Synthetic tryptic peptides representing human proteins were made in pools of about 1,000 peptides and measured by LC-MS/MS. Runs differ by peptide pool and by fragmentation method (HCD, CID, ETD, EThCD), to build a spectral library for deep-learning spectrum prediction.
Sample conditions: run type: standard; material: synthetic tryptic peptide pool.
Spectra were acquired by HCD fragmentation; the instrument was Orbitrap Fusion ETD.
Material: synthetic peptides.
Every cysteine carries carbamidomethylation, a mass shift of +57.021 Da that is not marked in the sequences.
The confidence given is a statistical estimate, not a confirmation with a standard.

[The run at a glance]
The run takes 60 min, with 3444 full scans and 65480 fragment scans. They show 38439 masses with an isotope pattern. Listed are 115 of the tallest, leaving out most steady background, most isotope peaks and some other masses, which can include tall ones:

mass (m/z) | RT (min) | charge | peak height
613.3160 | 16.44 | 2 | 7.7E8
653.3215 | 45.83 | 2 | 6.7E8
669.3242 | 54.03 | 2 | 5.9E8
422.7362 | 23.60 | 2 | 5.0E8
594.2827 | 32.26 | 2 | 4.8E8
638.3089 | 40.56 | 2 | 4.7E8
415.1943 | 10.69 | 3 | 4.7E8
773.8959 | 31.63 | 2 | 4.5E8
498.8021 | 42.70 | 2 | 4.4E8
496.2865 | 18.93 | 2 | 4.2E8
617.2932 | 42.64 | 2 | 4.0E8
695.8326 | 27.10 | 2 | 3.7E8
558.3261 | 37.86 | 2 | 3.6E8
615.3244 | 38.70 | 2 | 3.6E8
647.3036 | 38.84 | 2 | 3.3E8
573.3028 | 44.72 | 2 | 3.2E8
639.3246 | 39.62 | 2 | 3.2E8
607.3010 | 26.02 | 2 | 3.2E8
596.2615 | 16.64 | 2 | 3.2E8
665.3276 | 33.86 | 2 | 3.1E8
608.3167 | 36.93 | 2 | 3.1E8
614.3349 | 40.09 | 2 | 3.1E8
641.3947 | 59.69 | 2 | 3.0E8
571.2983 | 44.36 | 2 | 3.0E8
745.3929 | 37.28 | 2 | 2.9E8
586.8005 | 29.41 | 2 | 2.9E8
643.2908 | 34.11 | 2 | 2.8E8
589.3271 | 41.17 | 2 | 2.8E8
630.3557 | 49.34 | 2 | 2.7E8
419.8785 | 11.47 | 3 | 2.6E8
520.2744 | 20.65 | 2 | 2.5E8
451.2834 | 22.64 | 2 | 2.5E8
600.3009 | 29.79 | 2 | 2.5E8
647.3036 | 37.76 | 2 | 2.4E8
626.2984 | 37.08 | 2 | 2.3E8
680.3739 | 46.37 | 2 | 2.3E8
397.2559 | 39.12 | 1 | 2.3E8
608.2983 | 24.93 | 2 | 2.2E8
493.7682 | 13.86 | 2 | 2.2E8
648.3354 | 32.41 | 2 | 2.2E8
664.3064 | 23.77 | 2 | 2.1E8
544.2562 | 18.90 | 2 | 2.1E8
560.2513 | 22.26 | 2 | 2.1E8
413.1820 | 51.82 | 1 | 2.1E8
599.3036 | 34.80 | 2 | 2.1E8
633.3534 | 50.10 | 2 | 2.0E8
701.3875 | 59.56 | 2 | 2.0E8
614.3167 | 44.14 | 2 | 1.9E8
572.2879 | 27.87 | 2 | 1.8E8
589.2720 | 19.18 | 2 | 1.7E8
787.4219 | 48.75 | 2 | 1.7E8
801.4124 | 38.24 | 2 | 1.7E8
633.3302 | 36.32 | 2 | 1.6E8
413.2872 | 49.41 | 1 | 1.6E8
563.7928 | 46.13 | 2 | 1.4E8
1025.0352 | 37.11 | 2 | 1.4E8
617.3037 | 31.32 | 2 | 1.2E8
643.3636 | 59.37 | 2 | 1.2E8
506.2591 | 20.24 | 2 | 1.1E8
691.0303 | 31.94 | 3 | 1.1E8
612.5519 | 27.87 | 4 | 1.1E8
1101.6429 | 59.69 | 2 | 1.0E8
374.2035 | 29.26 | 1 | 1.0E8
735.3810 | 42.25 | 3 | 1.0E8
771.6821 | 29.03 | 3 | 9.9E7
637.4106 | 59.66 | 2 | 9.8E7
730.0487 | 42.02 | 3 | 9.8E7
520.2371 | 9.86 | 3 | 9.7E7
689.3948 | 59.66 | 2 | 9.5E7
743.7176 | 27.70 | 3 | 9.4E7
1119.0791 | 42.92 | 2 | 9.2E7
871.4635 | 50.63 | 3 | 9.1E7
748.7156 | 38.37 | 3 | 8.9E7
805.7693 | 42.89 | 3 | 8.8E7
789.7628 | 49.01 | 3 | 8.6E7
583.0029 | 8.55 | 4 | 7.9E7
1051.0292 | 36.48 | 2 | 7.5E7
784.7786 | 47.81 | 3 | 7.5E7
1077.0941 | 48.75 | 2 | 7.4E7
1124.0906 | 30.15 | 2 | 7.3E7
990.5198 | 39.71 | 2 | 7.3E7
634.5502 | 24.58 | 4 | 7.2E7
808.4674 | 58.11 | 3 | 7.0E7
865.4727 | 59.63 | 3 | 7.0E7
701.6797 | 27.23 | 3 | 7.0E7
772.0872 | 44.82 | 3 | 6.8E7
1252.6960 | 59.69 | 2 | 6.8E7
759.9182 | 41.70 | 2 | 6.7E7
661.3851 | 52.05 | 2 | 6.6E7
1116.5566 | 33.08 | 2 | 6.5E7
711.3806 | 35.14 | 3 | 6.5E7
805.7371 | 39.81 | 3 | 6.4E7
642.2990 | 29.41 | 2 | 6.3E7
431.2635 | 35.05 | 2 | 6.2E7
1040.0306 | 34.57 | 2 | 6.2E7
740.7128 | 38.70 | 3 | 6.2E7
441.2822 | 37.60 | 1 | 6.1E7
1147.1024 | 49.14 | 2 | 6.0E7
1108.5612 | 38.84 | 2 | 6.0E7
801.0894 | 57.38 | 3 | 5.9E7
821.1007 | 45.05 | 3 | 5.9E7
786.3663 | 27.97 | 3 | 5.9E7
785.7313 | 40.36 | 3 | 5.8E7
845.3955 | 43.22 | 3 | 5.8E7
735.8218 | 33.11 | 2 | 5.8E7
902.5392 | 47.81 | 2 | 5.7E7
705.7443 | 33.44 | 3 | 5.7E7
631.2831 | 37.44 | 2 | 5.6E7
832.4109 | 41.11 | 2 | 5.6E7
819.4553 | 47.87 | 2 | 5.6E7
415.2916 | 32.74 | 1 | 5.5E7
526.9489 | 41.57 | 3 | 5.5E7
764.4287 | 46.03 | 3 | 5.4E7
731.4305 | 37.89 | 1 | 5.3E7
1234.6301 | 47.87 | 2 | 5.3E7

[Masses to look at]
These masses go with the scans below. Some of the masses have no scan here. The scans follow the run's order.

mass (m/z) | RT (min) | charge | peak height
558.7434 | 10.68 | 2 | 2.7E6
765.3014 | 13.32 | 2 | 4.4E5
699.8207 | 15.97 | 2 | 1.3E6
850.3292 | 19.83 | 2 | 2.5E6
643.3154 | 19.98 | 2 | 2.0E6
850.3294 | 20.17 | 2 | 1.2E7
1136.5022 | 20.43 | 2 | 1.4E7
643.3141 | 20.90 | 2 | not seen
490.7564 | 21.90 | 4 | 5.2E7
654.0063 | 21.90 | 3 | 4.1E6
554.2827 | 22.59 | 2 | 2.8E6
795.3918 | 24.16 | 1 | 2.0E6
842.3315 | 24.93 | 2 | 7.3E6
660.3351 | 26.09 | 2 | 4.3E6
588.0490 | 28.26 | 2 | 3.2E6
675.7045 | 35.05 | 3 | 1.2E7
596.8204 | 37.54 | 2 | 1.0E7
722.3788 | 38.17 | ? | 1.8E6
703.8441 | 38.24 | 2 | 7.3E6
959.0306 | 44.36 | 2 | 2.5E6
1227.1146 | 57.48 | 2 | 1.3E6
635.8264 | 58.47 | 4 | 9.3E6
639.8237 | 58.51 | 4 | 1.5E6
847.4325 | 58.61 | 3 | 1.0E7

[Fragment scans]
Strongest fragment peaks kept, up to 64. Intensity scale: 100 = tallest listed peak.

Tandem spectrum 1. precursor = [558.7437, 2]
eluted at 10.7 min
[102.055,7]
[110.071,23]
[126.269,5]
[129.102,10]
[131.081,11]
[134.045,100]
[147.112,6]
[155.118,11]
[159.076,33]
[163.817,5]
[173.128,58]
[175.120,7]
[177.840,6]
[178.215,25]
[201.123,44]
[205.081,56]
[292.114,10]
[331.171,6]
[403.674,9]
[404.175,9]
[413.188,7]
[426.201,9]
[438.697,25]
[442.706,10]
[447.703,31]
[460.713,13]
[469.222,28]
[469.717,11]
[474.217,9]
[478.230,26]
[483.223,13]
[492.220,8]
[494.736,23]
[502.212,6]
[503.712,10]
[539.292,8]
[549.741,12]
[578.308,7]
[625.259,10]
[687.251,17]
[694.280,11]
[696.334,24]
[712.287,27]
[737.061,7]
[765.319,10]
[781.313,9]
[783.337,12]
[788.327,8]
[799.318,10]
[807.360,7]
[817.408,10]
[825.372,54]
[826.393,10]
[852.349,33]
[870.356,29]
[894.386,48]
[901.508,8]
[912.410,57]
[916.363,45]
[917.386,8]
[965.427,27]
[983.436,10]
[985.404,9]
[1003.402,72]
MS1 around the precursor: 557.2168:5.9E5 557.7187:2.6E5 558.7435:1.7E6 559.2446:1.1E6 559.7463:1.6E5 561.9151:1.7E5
Peptide: LSTQHEESAD
Posterior probability: 0.99
Matched peaks:
m/z 134.045: y1
m/z 205.081: y2
m/z 292.114: y3
m/z 687.251: y6
m/z 916.363: y8
m/z 1003.402: y9
m/z 502.212: y9^2+
m/z 201.123: b2
m/z 696.334: b6
m/z 825.372: b7
m/z 413.188: b7^2+
m/z 912.410: b8
m/z 983.436: b9
m/z 492.220: b9^2+
m/z 985.404: y9-18
m/z 807.360: b7-18
m/z 404.175: b7-18^2+
m/z 894.386: b8-18
m/z 447.703: b8-18^2+
m/z 965.427: b9-18
m/z 483.223: b9-18^2+
m/z 173.128: a2
m/z 549.741: precursor-18^2+
m/z 131.081: int. SA-28
m/z 159.076: int. SA
m/z 102.055: imm(E)
m/z 110.071: imm(H)

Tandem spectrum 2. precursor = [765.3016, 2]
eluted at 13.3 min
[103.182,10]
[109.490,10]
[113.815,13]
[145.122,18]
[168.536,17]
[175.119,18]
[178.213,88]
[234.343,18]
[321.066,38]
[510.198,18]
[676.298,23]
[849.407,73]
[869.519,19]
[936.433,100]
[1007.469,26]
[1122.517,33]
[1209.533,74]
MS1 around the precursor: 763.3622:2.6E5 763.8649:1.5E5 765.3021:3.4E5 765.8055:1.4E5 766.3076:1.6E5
Peptide: CCSDASGSNSESLR
Posterior probability: 0.90
Matched peaks:
m/z 175.119: y1
m/z 849.407: y8
m/z 936.433: y9
m/z 1007.469: y10
m/z 1122.517: y11
m/z 1209.533: y12
m/z 321.066: b2
m/z 676.298: y13-18^2+

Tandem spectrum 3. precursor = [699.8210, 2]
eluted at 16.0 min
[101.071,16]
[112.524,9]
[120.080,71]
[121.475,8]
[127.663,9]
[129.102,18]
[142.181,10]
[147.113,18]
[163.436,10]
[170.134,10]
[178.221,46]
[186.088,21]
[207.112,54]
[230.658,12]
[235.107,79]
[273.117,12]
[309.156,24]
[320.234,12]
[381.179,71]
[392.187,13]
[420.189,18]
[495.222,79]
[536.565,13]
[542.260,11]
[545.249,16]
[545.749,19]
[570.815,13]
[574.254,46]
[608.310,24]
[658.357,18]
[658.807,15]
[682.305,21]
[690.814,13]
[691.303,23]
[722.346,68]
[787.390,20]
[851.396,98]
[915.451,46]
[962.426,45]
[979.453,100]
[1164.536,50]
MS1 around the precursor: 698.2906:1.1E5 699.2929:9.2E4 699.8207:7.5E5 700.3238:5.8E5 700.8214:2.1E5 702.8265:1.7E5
Peptide: FSGQQENLNSM(ox)K
Posterior probability: 0.99
Matched peaks:
m/z 147.113: y1
m/z 381.179: y3
m/z 495.222: y4
m/z 608.310: y5
m/z 722.346: y6
m/z 851.396: y7
m/z 979.453: y8
m/z 1164.536: y10
m/z 235.107: b2
m/z 420.189: b4
m/z 129.102: y1-18
m/z 658.357: y6-64
m/z 787.390: y7-64
m/z 915.451: y8-64
m/z 962.426: y8-17
m/z 545.249: y9-18^2+
m/z 545.749: y9-17^2+
m/z 574.254: y10-17^2+
m/z 207.112: a2
m/z 392.187: a4
m/z 690.814: precursor-18^2+
m/z 691.303: precursor-17^2+
m/z 186.088: int. GQ
m/z 273.117: int. SGQ
m/z 101.071: imm(Q)
m/z 120.080: imm(F)

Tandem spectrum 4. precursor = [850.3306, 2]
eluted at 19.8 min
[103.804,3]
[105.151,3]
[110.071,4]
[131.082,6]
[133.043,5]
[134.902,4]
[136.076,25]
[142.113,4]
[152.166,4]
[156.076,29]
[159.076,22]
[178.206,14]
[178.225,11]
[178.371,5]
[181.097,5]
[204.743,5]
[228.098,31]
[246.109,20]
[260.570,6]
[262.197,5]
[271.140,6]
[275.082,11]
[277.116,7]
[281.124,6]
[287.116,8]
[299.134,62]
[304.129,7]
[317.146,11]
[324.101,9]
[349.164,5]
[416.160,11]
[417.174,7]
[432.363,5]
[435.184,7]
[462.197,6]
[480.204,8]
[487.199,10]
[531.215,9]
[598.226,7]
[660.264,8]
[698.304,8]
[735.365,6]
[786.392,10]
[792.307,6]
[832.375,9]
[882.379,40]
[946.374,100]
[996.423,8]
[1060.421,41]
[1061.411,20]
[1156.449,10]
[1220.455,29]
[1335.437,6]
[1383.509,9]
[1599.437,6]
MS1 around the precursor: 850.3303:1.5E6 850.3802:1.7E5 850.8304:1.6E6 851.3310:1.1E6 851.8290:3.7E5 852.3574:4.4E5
Peptide: SASAYCNPSM(ox)QAEMH
Posterior probability: 0.99
Matched peaks:
m/z 156.076: y1
m/z 287.116: y2
m/z 416.160: y3
m/z 487.199: y4
m/z 946.374: y8
m/z 1060.421: y9
m/z 1220.455: y10
m/z 1383.509: y11
m/z 159.076: b2
m/z 246.109: b3
m/z 317.146: b4
m/z 480.204: b5
m/z 598.226: y5-17
m/z 882.379: y8-64
m/z 996.423: y9-64
m/z 1156.449: y10-64
m/z 228.098: b3-18
m/z 299.134: b4-18
m/z 462.197: b5-18
m/z 131.082: a2
m/z 275.082: int. CN
m/z 324.101: int. YC
m/z 531.215: int. PSM(ox)QA
m/z 660.264: int. PSM(ox)QAE
m/z 110.071: imm(H)
m/z 133.043: imm(C(cam))
m/z 136.076: imm(Y)
m/z 1061.411: y9 isotope

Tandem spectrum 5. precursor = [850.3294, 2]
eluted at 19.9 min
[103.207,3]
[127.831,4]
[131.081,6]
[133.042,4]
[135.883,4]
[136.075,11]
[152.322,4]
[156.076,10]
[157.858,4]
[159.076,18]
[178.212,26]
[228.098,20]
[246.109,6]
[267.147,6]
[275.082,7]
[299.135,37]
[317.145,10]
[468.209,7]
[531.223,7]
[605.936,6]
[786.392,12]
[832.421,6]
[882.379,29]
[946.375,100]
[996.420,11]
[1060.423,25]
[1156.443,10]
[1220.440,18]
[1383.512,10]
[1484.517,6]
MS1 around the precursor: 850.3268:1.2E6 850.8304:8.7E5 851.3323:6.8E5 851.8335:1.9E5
The same precursor as scan 4 and at about the same time. A modification may sit on another residue here, which would move the fragments between the two sites. Recurring here: that scan's b2, b3, b4, y1, y8, y9, y10 and y11.
Peptide: SASAYCNPSMQAEM(ox)H
Posterior probability: 0.50
Other candidates: SASAYCNPSM(ox)QAEMH (confidence 0.45)
Matched peaks, taking the likeliest candidate:
m/z 156.076: y1
m/z 946.375: y8
m/z 1060.423: y9
m/z 1220.440: y10
m/z 1383.512: y11
m/z 159.076: b2
m/z 246.109: b3
m/z 317.145: b4
m/z 882.379: y8-64
m/z 996.420: y9-64
m/z 1156.443: y10-64
m/z 228.098: b3-18
m/z 299.135: b4-18
m/z 131.081: a2
m/z 275.082: int. CN
m/z 133.042: imm(C(cam))
m/z 136.075: imm(Y)

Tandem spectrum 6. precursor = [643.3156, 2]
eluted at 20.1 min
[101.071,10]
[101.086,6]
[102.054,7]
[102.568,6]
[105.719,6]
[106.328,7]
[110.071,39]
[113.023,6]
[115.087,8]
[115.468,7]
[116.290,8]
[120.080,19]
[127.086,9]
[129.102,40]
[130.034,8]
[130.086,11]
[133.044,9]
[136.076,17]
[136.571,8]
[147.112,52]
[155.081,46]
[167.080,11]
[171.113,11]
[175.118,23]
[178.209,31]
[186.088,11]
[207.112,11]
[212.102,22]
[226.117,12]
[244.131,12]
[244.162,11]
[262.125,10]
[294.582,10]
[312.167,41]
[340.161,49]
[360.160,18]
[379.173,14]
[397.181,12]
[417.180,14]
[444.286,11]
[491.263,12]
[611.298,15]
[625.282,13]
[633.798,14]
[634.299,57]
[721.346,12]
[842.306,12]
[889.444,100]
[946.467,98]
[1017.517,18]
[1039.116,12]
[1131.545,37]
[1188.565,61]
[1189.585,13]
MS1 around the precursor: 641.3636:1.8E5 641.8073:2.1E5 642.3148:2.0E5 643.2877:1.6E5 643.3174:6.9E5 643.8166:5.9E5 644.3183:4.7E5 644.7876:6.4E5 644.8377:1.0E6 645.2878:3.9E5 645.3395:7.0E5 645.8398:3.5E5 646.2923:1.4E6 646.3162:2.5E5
Peptide: PGGGAGPATEACLK
Posterior probability: 0.99
Matched peaks:
m/z 147.112: y1
m/z 491.263: y4
m/z 721.346: y6
m/z 889.444: y8
m/z 946.467: y9
m/z 1131.545: y12
m/z 1188.565: y13
m/z 155.081: b2
m/z 212.102: b3
m/z 340.161: b5
m/z 397.181: b6
m/z 129.102: y1-18
m/z 130.086: y1-17
m/z 379.173: b6-18
m/z 127.086: a2
m/z 312.167: a5
m/z 186.088: int. GGA
m/z 226.117: int. AGP
m/z 102.054: imm(E)
m/z 133.044: imm(C(cam))
m/z 1189.585: y13 isotope

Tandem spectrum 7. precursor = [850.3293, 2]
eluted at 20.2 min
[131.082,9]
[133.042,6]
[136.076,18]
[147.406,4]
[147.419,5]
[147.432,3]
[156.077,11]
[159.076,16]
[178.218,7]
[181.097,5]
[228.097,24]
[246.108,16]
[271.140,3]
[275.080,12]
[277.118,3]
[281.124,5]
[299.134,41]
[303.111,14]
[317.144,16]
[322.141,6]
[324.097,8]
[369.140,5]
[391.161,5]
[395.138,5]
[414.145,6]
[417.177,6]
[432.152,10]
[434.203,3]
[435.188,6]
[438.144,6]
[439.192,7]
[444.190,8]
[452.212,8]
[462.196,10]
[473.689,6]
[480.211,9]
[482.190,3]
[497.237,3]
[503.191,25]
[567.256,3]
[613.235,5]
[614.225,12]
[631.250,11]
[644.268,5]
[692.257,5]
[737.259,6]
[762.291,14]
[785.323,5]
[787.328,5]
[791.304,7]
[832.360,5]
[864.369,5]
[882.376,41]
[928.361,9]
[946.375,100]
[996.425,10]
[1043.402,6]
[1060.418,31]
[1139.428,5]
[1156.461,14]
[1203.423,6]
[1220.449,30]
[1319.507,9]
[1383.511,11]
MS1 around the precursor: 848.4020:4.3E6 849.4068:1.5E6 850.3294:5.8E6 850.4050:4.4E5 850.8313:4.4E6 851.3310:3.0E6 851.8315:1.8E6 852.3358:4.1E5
Same precursor as scan 4 and at about the same time. A modification may sit on another residue here, which would move the fragments between the two sites. Recurring here: that scan's b3, b4, b5, y1, y8, y9, y10 and y11.
Peptide: SASAYCNPSMQAEM(ox)H
Posterior probability: 0.99
Matched peaks:
m/z 156.077: y1
m/z 303.111: y2
m/z 432.152: y3
m/z 503.191: y4
m/z 631.250: y5
m/z 762.291: y6
m/z 946.375: y8
m/z 473.689: y8^2+
m/z 1060.418: y9
m/z 1220.449: y10
m/z 1383.511: y11
m/z 692.257: y11^2+
m/z 159.076: b2
m/z 246.108: b3
m/z 317.144: b4
m/z 480.211: b5
m/z 414.145: y3-18
m/z 439.192: y4-64
m/z 567.256: y5-64
m/z 613.235: y5-18
m/z 614.225: y5-17
m/z 785.323: y7-64
m/z 882.376: y8-64
m/z 928.361: y8-18
m/z 996.425: y9-64
m/z 1156.461: y10-64
m/z 1203.423: y10-17
m/z 1319.507: y11-64
m/z 228.097: b3-18
m/z 299.134: b4-18
m/z 462.196: b5-18
m/z 737.259: b7-17
m/z 131.082: a2
m/z 452.212: a5
m/z 275.080: int. CN
m/z 322.141: int. SAY
m/z 324.097: int. YC
m/z 395.138: int. AYC
m/z 438.144: int. YCN
m/z 444.190: int. PSMQ
m/z 644.268: int. PSMQAE
m/z 133.042: imm(C(cam))
m/z 136.076: imm(Y)

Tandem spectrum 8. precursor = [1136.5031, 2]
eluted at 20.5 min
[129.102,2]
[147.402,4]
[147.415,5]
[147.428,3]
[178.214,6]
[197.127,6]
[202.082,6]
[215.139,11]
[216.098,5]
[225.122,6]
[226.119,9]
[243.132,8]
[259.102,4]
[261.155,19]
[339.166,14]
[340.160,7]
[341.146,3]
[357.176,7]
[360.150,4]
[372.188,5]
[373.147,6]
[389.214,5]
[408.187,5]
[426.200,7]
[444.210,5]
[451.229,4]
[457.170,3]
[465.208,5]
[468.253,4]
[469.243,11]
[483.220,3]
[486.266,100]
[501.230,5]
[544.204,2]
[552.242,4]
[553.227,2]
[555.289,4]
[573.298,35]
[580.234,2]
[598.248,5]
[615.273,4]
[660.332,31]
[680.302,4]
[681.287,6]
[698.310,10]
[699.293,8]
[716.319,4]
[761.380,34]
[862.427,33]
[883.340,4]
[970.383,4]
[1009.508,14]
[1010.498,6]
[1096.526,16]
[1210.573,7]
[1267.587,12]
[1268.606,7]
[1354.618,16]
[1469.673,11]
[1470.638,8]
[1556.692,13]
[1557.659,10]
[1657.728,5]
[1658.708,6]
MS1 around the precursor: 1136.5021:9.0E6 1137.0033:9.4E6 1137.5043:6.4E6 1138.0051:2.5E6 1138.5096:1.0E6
Peptide: ELNSGNTSDSGNSFTTSSPQNK
Posterior probability: 0.99
Matched peaks:
m/z 261.155: y2
m/z 389.214: y3
m/z 486.266: y4
m/z 573.298: y5
m/z 660.332: y6
m/z 761.380: y7
m/z 862.427: y8
m/z 1096.526: y10
m/z 1210.573: y11
m/z 1267.587: y12
m/z 1354.618: y13
m/z 1556.692: y15
m/z 1657.728: y16
m/z 243.132: b2
m/z 357.176: b3
m/z 444.210: b4
m/z 501.230: b5
m/z 615.273: b6
m/z 716.319: b7
m/z 129.102: y1-18
m/z 372.188: y3-17
m/z 468.253: y4-18
m/z 469.243: y4-17
m/z 555.289: y5-18
m/z 225.122: b2-18
m/z 339.166: b3-18
m/z 426.200: b4-18
m/z 483.220: b5-18
m/z 598.248: b6-17
m/z 698.310: b7-18
m/z 699.293: b7-17
m/z 215.139: a2
m/z 202.082: int. NS
m/z 216.098: int. NT
m/z 226.119: int. PQ
m/z 259.102: int. NSG
m/z 340.160: int. PQN
m/z 360.150: int. SGNT
m/z 373.147: int. NSGN
m/z 1268.606: y12 isotope
m/z 1658.708: y16 isotope

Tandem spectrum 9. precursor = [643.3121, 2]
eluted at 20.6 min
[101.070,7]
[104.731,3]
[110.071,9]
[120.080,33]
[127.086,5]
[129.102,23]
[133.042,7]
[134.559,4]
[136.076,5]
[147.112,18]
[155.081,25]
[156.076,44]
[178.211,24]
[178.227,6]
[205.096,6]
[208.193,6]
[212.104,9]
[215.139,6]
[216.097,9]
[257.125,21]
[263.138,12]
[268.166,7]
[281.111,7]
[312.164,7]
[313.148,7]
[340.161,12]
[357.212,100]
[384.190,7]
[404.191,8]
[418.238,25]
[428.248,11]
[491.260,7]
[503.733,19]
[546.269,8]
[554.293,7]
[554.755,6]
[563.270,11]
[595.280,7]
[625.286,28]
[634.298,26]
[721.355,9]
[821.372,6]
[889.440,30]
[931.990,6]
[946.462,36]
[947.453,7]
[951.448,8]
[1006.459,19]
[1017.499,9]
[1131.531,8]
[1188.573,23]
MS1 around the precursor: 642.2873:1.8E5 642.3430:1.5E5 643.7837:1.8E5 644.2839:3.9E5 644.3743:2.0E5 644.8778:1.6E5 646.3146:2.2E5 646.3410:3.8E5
Same precursor as scan 6. Recurring here: that scan's b5, y1, y4, y6, y8, y9, y12 and y13.
Peptide: PGGGAGPATEACLK
Posterior probability: 0.99
Matched peaks:
m/z 147.112: y1
m/z 491.260: y4
m/z 721.355: y6
m/z 889.440: y8
m/z 946.462: y9
m/z 1017.499: y10
m/z 1131.531: y12
m/z 1188.573: y13
m/z 155.081: b2
m/z 212.104: b3
m/z 340.161: b5
m/z 129.102: y1-18
m/z 127.086: a2
m/z 312.164: a5
m/z 634.298: precursor-18^2+
m/z 133.042: imm(C(cam))
m/z 947.453: y9 isotope

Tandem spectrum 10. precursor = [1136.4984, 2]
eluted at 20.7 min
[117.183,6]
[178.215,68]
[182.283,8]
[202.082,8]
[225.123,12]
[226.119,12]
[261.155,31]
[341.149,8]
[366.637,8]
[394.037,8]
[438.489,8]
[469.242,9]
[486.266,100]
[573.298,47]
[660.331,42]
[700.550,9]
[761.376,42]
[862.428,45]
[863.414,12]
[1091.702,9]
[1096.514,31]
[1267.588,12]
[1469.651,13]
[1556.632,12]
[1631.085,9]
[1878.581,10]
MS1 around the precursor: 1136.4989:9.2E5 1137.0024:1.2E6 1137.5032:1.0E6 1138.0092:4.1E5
The same precursor as scan 8 and at about the same time. Recurring here: scan 8's y2, y4, y5, y6, y7, y8, y10 and y12.
Peptide: ELNSGNTSDSGNSFTTSSPQNK
Posterior probability: 0.90
Matched peaks:
m/z 261.155: y2
m/z 486.266: y4
m/z 573.298: y5
m/z 660.331: y6
m/z 761.376: y7
m/z 862.428: y8
m/z 1096.514: y10
m/z 1267.588: y12
m/z 1469.651: y14
m/z 469.242: y4-17
m/z 225.123: b2-18
m/z 202.082: int. NS
m/z 226.119: int. PQ

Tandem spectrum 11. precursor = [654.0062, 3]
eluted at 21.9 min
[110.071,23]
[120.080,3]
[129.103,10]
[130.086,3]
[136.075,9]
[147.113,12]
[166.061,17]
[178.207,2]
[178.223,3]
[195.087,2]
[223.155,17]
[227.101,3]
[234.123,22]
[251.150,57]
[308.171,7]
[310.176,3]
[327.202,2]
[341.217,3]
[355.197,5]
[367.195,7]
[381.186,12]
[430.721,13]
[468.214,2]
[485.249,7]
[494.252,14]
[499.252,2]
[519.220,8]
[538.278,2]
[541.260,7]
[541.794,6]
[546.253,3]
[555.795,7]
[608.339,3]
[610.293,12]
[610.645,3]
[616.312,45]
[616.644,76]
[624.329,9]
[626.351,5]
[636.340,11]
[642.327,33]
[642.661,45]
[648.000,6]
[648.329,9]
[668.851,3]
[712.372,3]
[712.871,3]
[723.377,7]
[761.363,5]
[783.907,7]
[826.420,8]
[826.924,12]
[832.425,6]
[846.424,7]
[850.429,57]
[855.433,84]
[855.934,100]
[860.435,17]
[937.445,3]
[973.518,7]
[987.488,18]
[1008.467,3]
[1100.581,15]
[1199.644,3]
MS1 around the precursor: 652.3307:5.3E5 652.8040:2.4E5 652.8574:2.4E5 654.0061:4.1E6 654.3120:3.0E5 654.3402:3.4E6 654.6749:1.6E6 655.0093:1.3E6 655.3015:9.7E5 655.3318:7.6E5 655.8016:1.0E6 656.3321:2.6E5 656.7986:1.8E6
Peptide: LHGSAASHVLHPESGLGYK
Posterior probability: 0.99
Matched peaks:
m/z 147.113: y1
m/z 310.176: y2
m/z 367.195: y3
m/z 850.429: y8
m/z 987.488: y9
m/z 494.252: y9^2+
m/z 1100.581: y10
m/z 1199.644: y11
m/z 826.924: y16^2+
m/z 855.433: y17^2+
m/z 616.312: y18^3+
m/z 251.150: b2
m/z 308.171: b3
m/z 761.363: b8
m/z 381.186: b8^2+
m/z 860.435: b9
m/z 430.721: b9^2+
m/z 973.518: b10
m/z 555.795: b11^2+
m/z 668.851: b13^2+
m/z 129.103: y1-18
m/z 130.086: y1-17
m/z 832.425: y8-18
m/z 485.249: y9-18^2+
m/z 541.794: y10-18^2+
m/z 846.424: y17-18^2+
m/z 223.155: a2
m/z 648.000: precursor-18^3+
m/z 648.329: precursor-17^3+
m/z 195.087: int. HG
m/z 227.101: int. PE
m/z 541.260: int. PESGLG
m/z 110.071: imm(H)
m/z 136.075: imm(Y)
m/z 616.644: y18^3+ isotope
m/z 855.934: y17^2+ isotope

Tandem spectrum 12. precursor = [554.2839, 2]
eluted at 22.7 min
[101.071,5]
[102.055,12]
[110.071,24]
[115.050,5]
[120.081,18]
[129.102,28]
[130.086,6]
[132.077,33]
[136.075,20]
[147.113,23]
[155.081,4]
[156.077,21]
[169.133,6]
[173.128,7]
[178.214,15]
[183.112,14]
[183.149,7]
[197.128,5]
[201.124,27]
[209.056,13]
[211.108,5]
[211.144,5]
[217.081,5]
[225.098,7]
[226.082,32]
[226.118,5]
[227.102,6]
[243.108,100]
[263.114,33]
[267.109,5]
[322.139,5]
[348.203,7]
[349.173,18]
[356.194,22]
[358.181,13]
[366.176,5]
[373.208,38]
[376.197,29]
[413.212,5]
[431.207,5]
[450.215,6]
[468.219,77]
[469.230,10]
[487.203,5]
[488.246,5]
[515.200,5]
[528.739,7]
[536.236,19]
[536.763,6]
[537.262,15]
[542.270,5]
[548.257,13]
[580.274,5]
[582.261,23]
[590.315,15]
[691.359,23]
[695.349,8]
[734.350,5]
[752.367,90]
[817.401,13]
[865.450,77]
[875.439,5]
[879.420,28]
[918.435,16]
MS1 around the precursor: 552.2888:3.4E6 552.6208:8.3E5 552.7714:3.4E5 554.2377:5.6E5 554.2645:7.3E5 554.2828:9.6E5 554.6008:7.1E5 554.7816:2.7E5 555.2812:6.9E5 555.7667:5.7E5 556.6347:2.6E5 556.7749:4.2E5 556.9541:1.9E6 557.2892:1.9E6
Peptide: NQLGLNPQSH
Posterior probability: 0.99
Matched peaks:
m/z 156.077: y1
m/z 468.219: y4
m/z 582.261: y5
m/z 695.349: y6
m/z 752.367: y7
m/z 243.108: b2
m/z 356.194: b3
m/z 413.212: b4
m/z 865.450: b8
m/z 450.215: y4-18
m/z 734.350: y7-18
m/z 225.098: b2-18
m/z 226.082: b2-17
m/z 226.118: int. PQ
m/z 101.071: imm(Q)
m/z 110.071: imm(H)
m/z 469.230: y4 isotope

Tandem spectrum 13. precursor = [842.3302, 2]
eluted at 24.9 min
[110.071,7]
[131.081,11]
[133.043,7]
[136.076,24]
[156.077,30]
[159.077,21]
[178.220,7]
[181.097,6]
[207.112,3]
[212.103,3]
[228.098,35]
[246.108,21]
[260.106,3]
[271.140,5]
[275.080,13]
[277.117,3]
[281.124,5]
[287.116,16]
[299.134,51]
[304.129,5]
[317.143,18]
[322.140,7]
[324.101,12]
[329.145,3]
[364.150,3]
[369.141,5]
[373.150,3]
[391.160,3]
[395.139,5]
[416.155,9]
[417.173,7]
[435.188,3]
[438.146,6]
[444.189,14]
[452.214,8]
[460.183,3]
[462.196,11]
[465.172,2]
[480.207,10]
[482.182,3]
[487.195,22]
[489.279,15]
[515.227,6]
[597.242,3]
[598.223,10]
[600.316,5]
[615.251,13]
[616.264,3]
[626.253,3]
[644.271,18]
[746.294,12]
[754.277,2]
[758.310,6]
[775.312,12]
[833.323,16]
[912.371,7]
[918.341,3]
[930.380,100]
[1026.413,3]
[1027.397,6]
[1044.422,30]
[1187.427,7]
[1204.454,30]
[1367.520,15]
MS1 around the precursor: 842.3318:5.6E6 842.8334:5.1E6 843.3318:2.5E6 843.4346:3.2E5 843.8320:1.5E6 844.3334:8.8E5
Relative to scan 7, this peptide measures about 16.00 Da lighter. The peaks in common include that scan's b2, b3, b4, b5 and y1. Moved by the same mass: that scan's y2 to 287.116, y3 to 416.155, y4 to 487.195, y5 to 615.251, y6 to 746.294.
Peptide: SASAYCNPSMQAEMH
Posterior probability: 0.99
Matched peaks:
m/z 156.077: y1
m/z 287.116: y2
m/z 416.155: y3
m/z 487.195: y4
m/z 615.251: y5
m/z 746.294: y6
m/z 833.323: y7
m/z 417.173: y7^2+
m/z 930.380: y8
m/z 1044.422: y9
m/z 1204.454: y10
m/z 1367.520: y11
m/z 159.077: b2
m/z 246.108: b3
m/z 317.143: b4
m/z 480.207: b5
m/z 754.277: b7
m/z 597.242: y5-18
m/z 598.223: y5-17
m/z 912.371: y8-18
m/z 1026.413: y9-18
m/z 1027.397: y9-17
m/z 1187.427: y10-17
m/z 228.098: b3-18
m/z 299.134: b4-18
m/z 462.196: b5-18
m/z 131.081: a2
m/z 452.214: a5
m/z 212.103: int. NP
m/z 260.106: int. MQ
m/z 275.080: int. CN
m/z 304.129: int. SAY-18
m/z 322.140: int. SAY
m/z 324.101: int. YC
m/z 329.145: int. QAE
m/z 395.139: int. AYC
m/z 438.146: int. YCN
m/z 444.189: int. PSMQ
m/z 460.183: int. MQAE
m/z 515.227: int. PSMQA
m/z 644.271: int. PSMQAE
m/z 110.071: imm(H)
m/z 133.043: imm(C(cam))
m/z 136.076: imm(Y)
m/z 616.264: y5 isotope

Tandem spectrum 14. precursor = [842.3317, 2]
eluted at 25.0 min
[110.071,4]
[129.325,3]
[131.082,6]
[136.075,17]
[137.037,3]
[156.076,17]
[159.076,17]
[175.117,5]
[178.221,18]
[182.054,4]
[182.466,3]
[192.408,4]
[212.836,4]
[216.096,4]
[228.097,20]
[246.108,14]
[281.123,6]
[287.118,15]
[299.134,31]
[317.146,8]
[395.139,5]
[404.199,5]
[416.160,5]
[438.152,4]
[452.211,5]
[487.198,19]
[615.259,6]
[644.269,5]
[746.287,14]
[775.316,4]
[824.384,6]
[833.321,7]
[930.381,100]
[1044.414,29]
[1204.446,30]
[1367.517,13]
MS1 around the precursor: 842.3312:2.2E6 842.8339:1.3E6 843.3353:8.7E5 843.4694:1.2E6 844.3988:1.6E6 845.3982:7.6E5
Same precursor as scan 13 and at about the same time. Shared peaks include that scan's y4, y5, y6, y7, y8, y9, y10 and y11.
Peptide: SASAYCNPSMQAEMH
Posterior probability: 0.99
Matched peaks:
m/z 156.076: y1
m/z 287.118: y2
m/z 416.160: y3
m/z 487.198: y4
m/z 615.259: y5
m/z 746.287: y6
m/z 833.321: y7
m/z 930.381: y8
m/z 1044.414: y9
m/z 1204.446: y10
m/z 1367.517: y11
m/z 159.076: b2
m/z 246.108: b3
m/z 317.146: b4
m/z 228.097: b3-18
m/z 299.134: b4-18
m/z 131.082: a2
m/z 395.139: int. AYC
m/z 644.269: int. PSMQAE
m/z 110.071: imm(H)
m/z 136.075: imm(Y)

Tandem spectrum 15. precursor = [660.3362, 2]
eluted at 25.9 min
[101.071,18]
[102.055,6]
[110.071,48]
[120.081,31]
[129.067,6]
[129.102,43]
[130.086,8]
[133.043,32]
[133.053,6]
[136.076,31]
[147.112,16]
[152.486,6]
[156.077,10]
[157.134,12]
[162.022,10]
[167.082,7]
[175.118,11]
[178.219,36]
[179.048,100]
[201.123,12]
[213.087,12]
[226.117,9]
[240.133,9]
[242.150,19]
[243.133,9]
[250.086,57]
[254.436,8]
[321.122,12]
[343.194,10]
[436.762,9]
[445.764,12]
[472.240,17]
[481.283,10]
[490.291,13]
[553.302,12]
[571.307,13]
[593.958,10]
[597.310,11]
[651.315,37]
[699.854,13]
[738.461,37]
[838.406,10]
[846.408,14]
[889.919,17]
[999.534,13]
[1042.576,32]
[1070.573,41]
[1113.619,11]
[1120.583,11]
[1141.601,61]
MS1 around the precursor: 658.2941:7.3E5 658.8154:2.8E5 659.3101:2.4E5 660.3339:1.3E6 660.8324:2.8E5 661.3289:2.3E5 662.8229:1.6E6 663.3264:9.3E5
Peptide: QVRVVGVTCAAC
Posterior probability: 0.75
Matched peaks:
m/z 179.048: y1
m/z 250.086: y2
m/z 321.122: y3
m/z 738.461: b7
m/z 999.534: b9
m/z 1070.573: b10
m/z 1141.601: b11
m/z 571.307: b11^2+
m/z 101.071: a1
m/z 1042.576: a10
m/z 1113.619: a11
m/z 651.315: precursor-18^2+
m/z 133.043: imm(C(cam))

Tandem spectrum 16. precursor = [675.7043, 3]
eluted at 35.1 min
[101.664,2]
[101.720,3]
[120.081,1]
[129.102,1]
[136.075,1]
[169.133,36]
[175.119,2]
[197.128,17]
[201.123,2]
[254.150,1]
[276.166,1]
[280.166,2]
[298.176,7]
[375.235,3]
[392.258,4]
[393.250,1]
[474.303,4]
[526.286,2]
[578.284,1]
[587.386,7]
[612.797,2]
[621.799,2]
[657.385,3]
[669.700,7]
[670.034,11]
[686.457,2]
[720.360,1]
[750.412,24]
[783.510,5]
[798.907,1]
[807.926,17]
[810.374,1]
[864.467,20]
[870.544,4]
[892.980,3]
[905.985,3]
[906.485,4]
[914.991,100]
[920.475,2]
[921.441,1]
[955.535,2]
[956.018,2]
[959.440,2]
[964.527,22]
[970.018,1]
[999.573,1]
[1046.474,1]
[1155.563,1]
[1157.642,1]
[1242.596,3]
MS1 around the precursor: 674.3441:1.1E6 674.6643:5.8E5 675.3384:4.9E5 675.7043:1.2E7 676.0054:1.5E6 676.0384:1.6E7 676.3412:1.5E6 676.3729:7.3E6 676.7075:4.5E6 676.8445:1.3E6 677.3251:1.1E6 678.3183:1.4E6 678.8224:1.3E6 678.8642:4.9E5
Peptide: PVTLDGERSAESPVLVVTR
Posterior probability: 0.99
Matched peaks:
m/z 175.119: y1
m/z 276.166: y2
m/z 375.235: y3
m/z 474.303: y4
m/z 587.386: y5
m/z 686.457: y6
m/z 783.510: y7
m/z 392.258: y7^2+
m/z 870.544: y8
m/z 999.573: y9
m/z 1157.642: y11
m/z 657.385: y12^2+
m/z 750.412: y14^2+
m/z 807.926: y15^2+
m/z 864.467: y16^2+
m/z 914.991: y17^2+
m/z 964.527: y18^2+
m/z 197.128: b2
m/z 298.176: b3
m/z 526.286: b5
m/z 1155.563: b11
m/z 578.284: b11^2+
m/z 1242.596: b12
m/z 621.799: b12^2+
m/z 905.985: y17-18^2+
m/z 906.485: y17-17^2+
m/z 956.018: y18-17^2+
m/z 280.166: b3-18
m/z 393.250: b4-18
m/z 612.797: b12-18^2+
m/z 169.133: a2
m/z 669.700: precursor-18^3+
m/z 670.034: precursor-17^3+
m/z 201.123: int. VT

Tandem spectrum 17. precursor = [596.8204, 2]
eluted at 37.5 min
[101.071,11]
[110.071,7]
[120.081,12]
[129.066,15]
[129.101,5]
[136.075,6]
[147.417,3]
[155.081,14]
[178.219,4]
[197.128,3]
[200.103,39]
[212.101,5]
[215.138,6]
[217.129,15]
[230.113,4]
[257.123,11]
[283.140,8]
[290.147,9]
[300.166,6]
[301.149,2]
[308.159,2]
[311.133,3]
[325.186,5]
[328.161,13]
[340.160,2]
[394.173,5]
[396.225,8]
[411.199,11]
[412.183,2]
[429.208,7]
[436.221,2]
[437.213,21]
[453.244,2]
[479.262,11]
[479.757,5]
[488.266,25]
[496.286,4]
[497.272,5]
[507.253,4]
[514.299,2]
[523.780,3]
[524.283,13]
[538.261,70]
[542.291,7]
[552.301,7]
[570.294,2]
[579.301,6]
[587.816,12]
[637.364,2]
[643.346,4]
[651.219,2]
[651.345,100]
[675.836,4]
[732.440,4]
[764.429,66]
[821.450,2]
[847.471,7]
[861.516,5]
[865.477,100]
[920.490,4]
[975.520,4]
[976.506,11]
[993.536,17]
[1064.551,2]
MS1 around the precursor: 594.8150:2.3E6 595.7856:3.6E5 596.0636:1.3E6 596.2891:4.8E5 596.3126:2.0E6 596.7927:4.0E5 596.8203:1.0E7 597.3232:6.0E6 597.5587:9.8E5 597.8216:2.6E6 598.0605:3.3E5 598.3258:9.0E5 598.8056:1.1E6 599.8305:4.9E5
Peptide: AGAQTLLTFRD
Posterior probability: 0.99
Matched peaks:
m/z 290.147: y2
m/z 437.213: y3
m/z 538.261: y4
m/z 651.345: y5
m/z 764.429: y6
m/z 865.477: y7
m/z 993.536: y8
m/z 497.272: y8^2+
m/z 129.066: b2
m/z 200.103: b3
m/z 328.161: b4
m/z 429.208: b5
m/z 542.291: b6
m/z 847.471: y7-18
m/z 975.520: y8-18
m/z 976.506: y8-17
m/z 488.266: y8-18^2+
m/z 523.780: y9-18^2+
m/z 552.301: y10-18^2+
m/z 311.133: b4-17
m/z 411.199: b5-18
m/z 412.183: b5-17
m/z 524.283: b6-18
m/z 637.364: b7-18
m/z 101.071: a2
m/z 300.166: a4
m/z 514.299: a6
m/z 587.816: precursor-18^2+
m/z 197.128: int. TL-18
m/z 212.101: int. QT-18
m/z 215.138: int. TL
m/z 230.113: int. QT
m/z 257.123: int. GAQ
m/z 283.140: int. AQT-18
m/z 301.149: int. AQT
m/z 120.081: imm(F)

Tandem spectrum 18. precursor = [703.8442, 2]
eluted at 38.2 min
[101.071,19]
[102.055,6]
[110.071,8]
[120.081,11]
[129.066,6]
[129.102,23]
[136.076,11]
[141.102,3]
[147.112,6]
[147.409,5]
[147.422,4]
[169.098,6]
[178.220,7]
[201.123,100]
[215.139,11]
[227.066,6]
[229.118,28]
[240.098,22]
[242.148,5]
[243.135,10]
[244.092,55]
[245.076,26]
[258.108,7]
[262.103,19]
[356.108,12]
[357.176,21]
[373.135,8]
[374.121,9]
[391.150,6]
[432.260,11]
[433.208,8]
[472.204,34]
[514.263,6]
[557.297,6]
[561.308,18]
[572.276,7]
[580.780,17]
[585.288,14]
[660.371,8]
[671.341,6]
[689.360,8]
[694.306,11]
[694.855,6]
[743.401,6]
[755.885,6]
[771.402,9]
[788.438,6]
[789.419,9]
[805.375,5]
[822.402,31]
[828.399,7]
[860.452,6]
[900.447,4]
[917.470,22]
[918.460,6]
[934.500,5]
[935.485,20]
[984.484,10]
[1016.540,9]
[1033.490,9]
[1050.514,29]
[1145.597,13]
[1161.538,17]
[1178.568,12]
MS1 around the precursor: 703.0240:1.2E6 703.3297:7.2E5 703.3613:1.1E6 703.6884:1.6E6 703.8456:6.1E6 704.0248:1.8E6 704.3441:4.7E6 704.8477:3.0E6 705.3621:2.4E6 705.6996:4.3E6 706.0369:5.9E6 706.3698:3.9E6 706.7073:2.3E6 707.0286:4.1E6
Peptide: DIQDLKFGVEQD
Posterior probability: 0.99
Matched peaks:
m/z 262.103: y2
m/z 391.150: y3
m/z 694.306: y6
m/z 822.402: y7
m/z 935.485: y8
m/z 1050.514: y9
m/z 1178.568: y10
m/z 229.118: b2
m/z 357.176: b3
m/z 472.204: b4
m/z 585.288: b5
m/z 860.452: b7
m/z 917.470: b8
m/z 1016.540: b9
m/z 1145.597: b10
m/z 244.092: y2-18
m/z 245.076: y2-17
m/z 373.135: y3-18
m/z 374.121: y3-17
m/z 805.375: y7-17
m/z 918.460: y8-17
m/z 1033.490: y9-17
m/z 1161.538: y10-17
m/z 580.780: y10-18^2+
m/z 900.447: b8-17
m/z 201.123: a2
m/z 557.297: a5
m/z 240.098: int. EQ-18
m/z 242.148: int. IQ
m/z 258.108: int. EQ
m/z 432.260: int. KFGV
m/z 433.208: int. FGVE
m/z 101.071: imm(Q)
m/z 102.055: imm(E)
m/z 120.081: imm(F)

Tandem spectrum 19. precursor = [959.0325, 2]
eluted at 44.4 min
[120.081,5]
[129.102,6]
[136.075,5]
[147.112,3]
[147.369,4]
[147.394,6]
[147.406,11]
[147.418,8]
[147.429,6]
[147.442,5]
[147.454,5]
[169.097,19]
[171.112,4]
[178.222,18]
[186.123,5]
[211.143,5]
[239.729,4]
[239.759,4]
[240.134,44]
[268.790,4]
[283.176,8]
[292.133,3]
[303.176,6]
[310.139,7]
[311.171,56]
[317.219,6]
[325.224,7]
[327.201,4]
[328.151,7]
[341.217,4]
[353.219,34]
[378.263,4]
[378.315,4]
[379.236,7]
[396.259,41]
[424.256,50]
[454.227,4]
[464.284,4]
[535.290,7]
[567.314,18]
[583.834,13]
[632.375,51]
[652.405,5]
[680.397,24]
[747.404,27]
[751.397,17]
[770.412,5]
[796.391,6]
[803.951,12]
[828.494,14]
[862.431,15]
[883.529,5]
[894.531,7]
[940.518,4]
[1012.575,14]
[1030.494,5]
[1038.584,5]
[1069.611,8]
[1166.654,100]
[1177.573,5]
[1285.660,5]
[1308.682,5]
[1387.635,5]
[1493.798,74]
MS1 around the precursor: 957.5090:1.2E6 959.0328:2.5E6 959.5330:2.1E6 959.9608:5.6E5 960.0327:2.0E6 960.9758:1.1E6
Peptide: APAALPTEPGPSPVPAFLGK
Posterior probability: 0.99
Matched peaks:
m/z 147.112: y1
m/z 317.219: y3
m/z 464.284: y4
m/z 632.375: y6
m/z 828.494: y8
m/z 1012.575: y10
m/z 1069.611: y11
m/z 1166.654: y12
m/z 583.834: y12^2+
m/z 1493.798: y15
m/z 747.404: y15^2+
m/z 803.951: y16^2+
m/z 169.097: b2
m/z 240.134: b3
m/z 311.171: b4
m/z 424.256: b5
m/z 751.397: b8
m/z 1285.660: b14
m/z 129.102: y1-18
m/z 186.123: y2-18
m/z 283.176: a4
m/z 396.259: a5
m/z 171.112: int. LG
m/z 211.143: int. LP
m/z 310.139: int. PTE-18
m/z 328.151: int. PTE
m/z 353.219: int. PAAL
m/z 535.290: int. PGPSPV
m/z 120.081: imm(F)

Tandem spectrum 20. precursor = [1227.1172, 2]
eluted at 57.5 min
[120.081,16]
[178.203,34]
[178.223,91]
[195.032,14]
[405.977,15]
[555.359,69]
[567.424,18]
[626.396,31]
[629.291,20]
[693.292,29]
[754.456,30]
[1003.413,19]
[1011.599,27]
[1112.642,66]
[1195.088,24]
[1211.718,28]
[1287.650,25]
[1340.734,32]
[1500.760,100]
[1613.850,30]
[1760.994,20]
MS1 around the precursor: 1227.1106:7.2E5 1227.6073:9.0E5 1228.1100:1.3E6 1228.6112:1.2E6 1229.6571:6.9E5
Peptide: FPTM(ox)EAFLCEVTSAVQAPLAVR
Posterior probability: 0.90
Matched peaks:
m/z 555.359: y5
m/z 626.396: y6
m/z 754.456: y7
m/z 1011.599: y10
m/z 1112.642: y11
m/z 1211.718: y12
m/z 1340.734: y13
m/z 1500.760: y14
m/z 1613.850: y15
m/z 693.292: b6
m/z 629.291: b6-64
m/z 120.081: imm(F)

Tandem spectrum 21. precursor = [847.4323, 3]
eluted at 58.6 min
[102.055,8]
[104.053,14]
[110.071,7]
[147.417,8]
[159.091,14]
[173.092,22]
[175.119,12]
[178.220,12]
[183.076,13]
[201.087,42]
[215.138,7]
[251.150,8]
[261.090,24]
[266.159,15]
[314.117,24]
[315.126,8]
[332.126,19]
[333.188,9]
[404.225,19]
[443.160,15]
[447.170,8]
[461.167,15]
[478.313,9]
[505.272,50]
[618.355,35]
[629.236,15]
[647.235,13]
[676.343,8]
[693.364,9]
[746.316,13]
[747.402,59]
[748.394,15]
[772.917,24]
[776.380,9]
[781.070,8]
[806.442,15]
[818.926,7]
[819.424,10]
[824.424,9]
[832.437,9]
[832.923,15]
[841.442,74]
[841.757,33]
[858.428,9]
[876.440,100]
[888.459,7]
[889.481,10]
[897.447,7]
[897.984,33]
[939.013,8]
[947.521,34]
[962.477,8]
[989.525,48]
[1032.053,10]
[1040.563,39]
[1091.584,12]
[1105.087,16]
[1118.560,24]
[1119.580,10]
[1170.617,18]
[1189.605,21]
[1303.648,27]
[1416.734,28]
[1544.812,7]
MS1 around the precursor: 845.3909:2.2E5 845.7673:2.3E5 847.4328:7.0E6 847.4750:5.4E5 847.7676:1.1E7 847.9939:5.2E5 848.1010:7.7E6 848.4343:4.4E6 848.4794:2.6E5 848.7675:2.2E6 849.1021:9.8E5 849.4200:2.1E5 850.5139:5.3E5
Peptide: EAMEWVIHKLNAEIEELTASAR
Posterior probability: 0.99
Matched peaks:
m/z 175.119: y1
m/z 333.188: y3
m/z 404.225: y4
m/z 505.272: y5
m/z 618.355: y6
m/z 747.402: y7
m/z 876.440: y8
m/z 989.525: y9
m/z 1118.560: y10
m/z 1189.605: y11
m/z 1303.648: y12
m/z 1416.734: y13
m/z 1544.812: y14
m/z 772.917: y14^2+
m/z 841.442: y15^2+
m/z 897.984: y16^2+
m/z 947.521: y17^2+
m/z 1040.563: y18^2+
m/z 1105.087: y19^2+
m/z 201.087: b2
m/z 332.126: b3
m/z 461.167: b4
m/z 746.316: b6
m/z 676.343: b11^2+
m/z 776.380: b13^2+
m/z 832.923: b14^2+
m/z 897.447: b15^2+
m/z 858.428: y8-18
m/z 832.437: y15-18^2+
m/z 889.481: y16-17^2+
m/z 939.013: y17-17^2+
m/z 1032.053: y18-17^2+
m/z 183.076: b2-18
m/z 314.117: b3-18
m/z 443.160: b4-18
m/z 629.236: b5-18
m/z 102.055: a1
m/z 173.092: a2
m/z 841.757: precursor-17^3+
m/z 215.138: int. LT
m/z 251.150: int. IH
m/z 261.090: int. ME
m/z 266.159: int. HK
m/z 315.126: int. NAE
m/z 447.170: int. MEW
m/z 478.313: int. VIHK
m/z 104.053: imm(M)
m/z 110.071: imm(H)
m/z 159.091: imm(W)
m/z 748.394: y7 isotope
m/z 1119.580: y10 isotope

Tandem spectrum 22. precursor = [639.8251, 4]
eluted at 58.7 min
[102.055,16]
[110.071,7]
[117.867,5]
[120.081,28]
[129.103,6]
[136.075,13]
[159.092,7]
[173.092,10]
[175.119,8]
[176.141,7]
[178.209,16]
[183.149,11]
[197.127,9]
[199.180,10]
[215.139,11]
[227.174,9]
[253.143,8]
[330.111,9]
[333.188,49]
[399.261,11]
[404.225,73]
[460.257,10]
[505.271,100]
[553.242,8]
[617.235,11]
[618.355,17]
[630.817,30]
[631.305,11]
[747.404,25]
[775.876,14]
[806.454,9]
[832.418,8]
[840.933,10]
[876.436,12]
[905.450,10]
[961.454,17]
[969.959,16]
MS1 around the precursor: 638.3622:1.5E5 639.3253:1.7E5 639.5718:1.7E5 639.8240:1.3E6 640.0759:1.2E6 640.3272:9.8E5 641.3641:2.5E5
Relative to scan 21, the neutral mass is about 16.00 Da heavier. The peaks in common include scan 21's y1, y3, y4, y5, y6, y7 and y8. Shifted by that mass, divided by the ion's charge: that scan's b14^2+ to 840.933, b15^2+ to 905.450.
Peptide: EAM(ox)EWVIHKLNAEIEELTASAR
Posterior probability: 0.90
Matched peaks:
m/z 175.119: y1
m/z 333.188: y3
m/z 404.225: y4
m/z 505.271: y5
m/z 253.143: y5^2+
m/z 618.355: y6
m/z 747.404: y7
m/z 876.436: y8
m/z 840.933: b14^2+
m/z 905.450: b15^2+
m/z 969.959: b16^2+
m/z 330.111: b3-18
m/z 775.876: b13-17^2+
m/z 832.418: b14-17^2+
m/z 961.454: b16-17^2+
m/z 102.055: a1
m/z 173.092: a2
m/z 197.127: int. LT-18
m/z 215.139: int. LT
m/z 110.071: imm(H)
m/z 159.092: imm(W)

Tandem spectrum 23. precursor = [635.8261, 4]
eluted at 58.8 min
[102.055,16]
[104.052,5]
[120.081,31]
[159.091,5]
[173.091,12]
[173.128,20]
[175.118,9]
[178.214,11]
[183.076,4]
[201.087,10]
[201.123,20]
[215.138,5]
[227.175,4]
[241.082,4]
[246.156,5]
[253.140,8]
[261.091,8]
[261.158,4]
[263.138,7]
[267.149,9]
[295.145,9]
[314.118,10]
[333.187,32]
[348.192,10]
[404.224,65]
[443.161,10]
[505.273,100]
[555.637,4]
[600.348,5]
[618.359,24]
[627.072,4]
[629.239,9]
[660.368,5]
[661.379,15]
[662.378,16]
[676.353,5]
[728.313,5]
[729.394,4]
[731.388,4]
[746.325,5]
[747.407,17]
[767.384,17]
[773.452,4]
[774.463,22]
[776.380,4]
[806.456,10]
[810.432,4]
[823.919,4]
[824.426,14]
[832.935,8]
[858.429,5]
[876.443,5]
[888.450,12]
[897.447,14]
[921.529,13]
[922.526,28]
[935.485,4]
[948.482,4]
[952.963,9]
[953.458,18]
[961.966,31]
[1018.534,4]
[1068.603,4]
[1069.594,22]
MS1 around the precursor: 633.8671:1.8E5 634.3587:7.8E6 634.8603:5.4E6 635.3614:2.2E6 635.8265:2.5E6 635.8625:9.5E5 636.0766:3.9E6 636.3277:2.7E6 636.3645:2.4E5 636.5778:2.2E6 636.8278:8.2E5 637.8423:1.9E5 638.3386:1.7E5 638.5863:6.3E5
Same neutral mass as scan 21, at another charge and at about the same time. Shared peaks include scan 21's b15^2+, y1, y3, y4, y5, y6, y7 and y8.
Peptide: EAMEWVIHKLNAEIEELTASAR
Posterior probability: 0.99
Matched peaks:
m/z 175.118: y1
m/z 246.156: y2
m/z 333.187: y3
m/z 404.224: y4
m/z 505.273: y5
m/z 253.140: y5^2+
m/z 618.359: y6
m/z 747.407: y7
m/z 876.443: y8
m/z 201.087: b2
m/z 746.325: b6
m/z 676.353: b11^2+
m/z 776.380: b13^2+
m/z 832.935: b14^2+
m/z 897.447: b15^2+
m/z 961.966: b16^2+
m/z 1018.534: b17^2+
m/z 600.348: y6-18
m/z 729.394: y7-18
m/z 858.429: y8-18
m/z 183.076: b2-18
m/z 314.118: b3-18
m/z 443.161: b4-18
m/z 629.239: b5-18
m/z 728.313: b6-18
m/z 767.384: b13-18^2+
m/z 823.919: b14-18^2+
m/z 824.426: b14-17^2+
m/z 888.450: b15-18^2+
m/z 952.963: b16-18^2+
m/z 953.458: b16-17^2+
m/z 102.055: a1
m/z 173.091: a2
m/z 215.138: int. LT
m/z 261.091: int. ME
m/z 104.052: imm(M)
m/z 159.091: imm(W)

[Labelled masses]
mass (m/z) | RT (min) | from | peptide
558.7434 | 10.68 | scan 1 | LSTQHEESAD
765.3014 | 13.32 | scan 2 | CCSDASGSNSESLR
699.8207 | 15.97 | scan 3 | FSGQQENLNSM(ox)K
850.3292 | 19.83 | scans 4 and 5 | SASAYCNPSM(ox)QAEMH
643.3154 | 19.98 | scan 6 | PGGGAGPATEACLK
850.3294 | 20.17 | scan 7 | SASAYCNPSMQAEM(ox)H
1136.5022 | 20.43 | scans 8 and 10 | ELNSGNTSDSGNSFTTSSPQNK
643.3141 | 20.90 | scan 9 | PGGGAGPATEACLK
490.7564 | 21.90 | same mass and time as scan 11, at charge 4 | LHGSAASHVLHPESGLGYK
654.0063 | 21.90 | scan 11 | LHGSAASHVLHPESGLGYK
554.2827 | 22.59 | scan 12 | NQLGLNPQSH
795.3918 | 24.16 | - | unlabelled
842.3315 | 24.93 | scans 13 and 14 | SASAYCNPSMQAEMH
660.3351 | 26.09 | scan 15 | QVRVVGVTCAAC (uncertain)
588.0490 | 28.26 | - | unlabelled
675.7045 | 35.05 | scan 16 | PVTLDGERSAESPVLVVTR
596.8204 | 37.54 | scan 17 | AGAQTLLTFRD
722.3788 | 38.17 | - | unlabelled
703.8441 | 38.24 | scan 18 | DIQDLKFGVEQD
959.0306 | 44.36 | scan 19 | APAALPTEPGPSPVPAFLGK
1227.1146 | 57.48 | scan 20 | FPTM(ox)EAFLCEVTSAVQAPLAVR
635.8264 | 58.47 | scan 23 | EAMEWVIHKLNAEIEELTASAR
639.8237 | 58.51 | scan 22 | EAM(ox)EWVIHKLNAEIEELTASAR
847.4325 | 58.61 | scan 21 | EAMEWVIHKLNAEIEELTASAR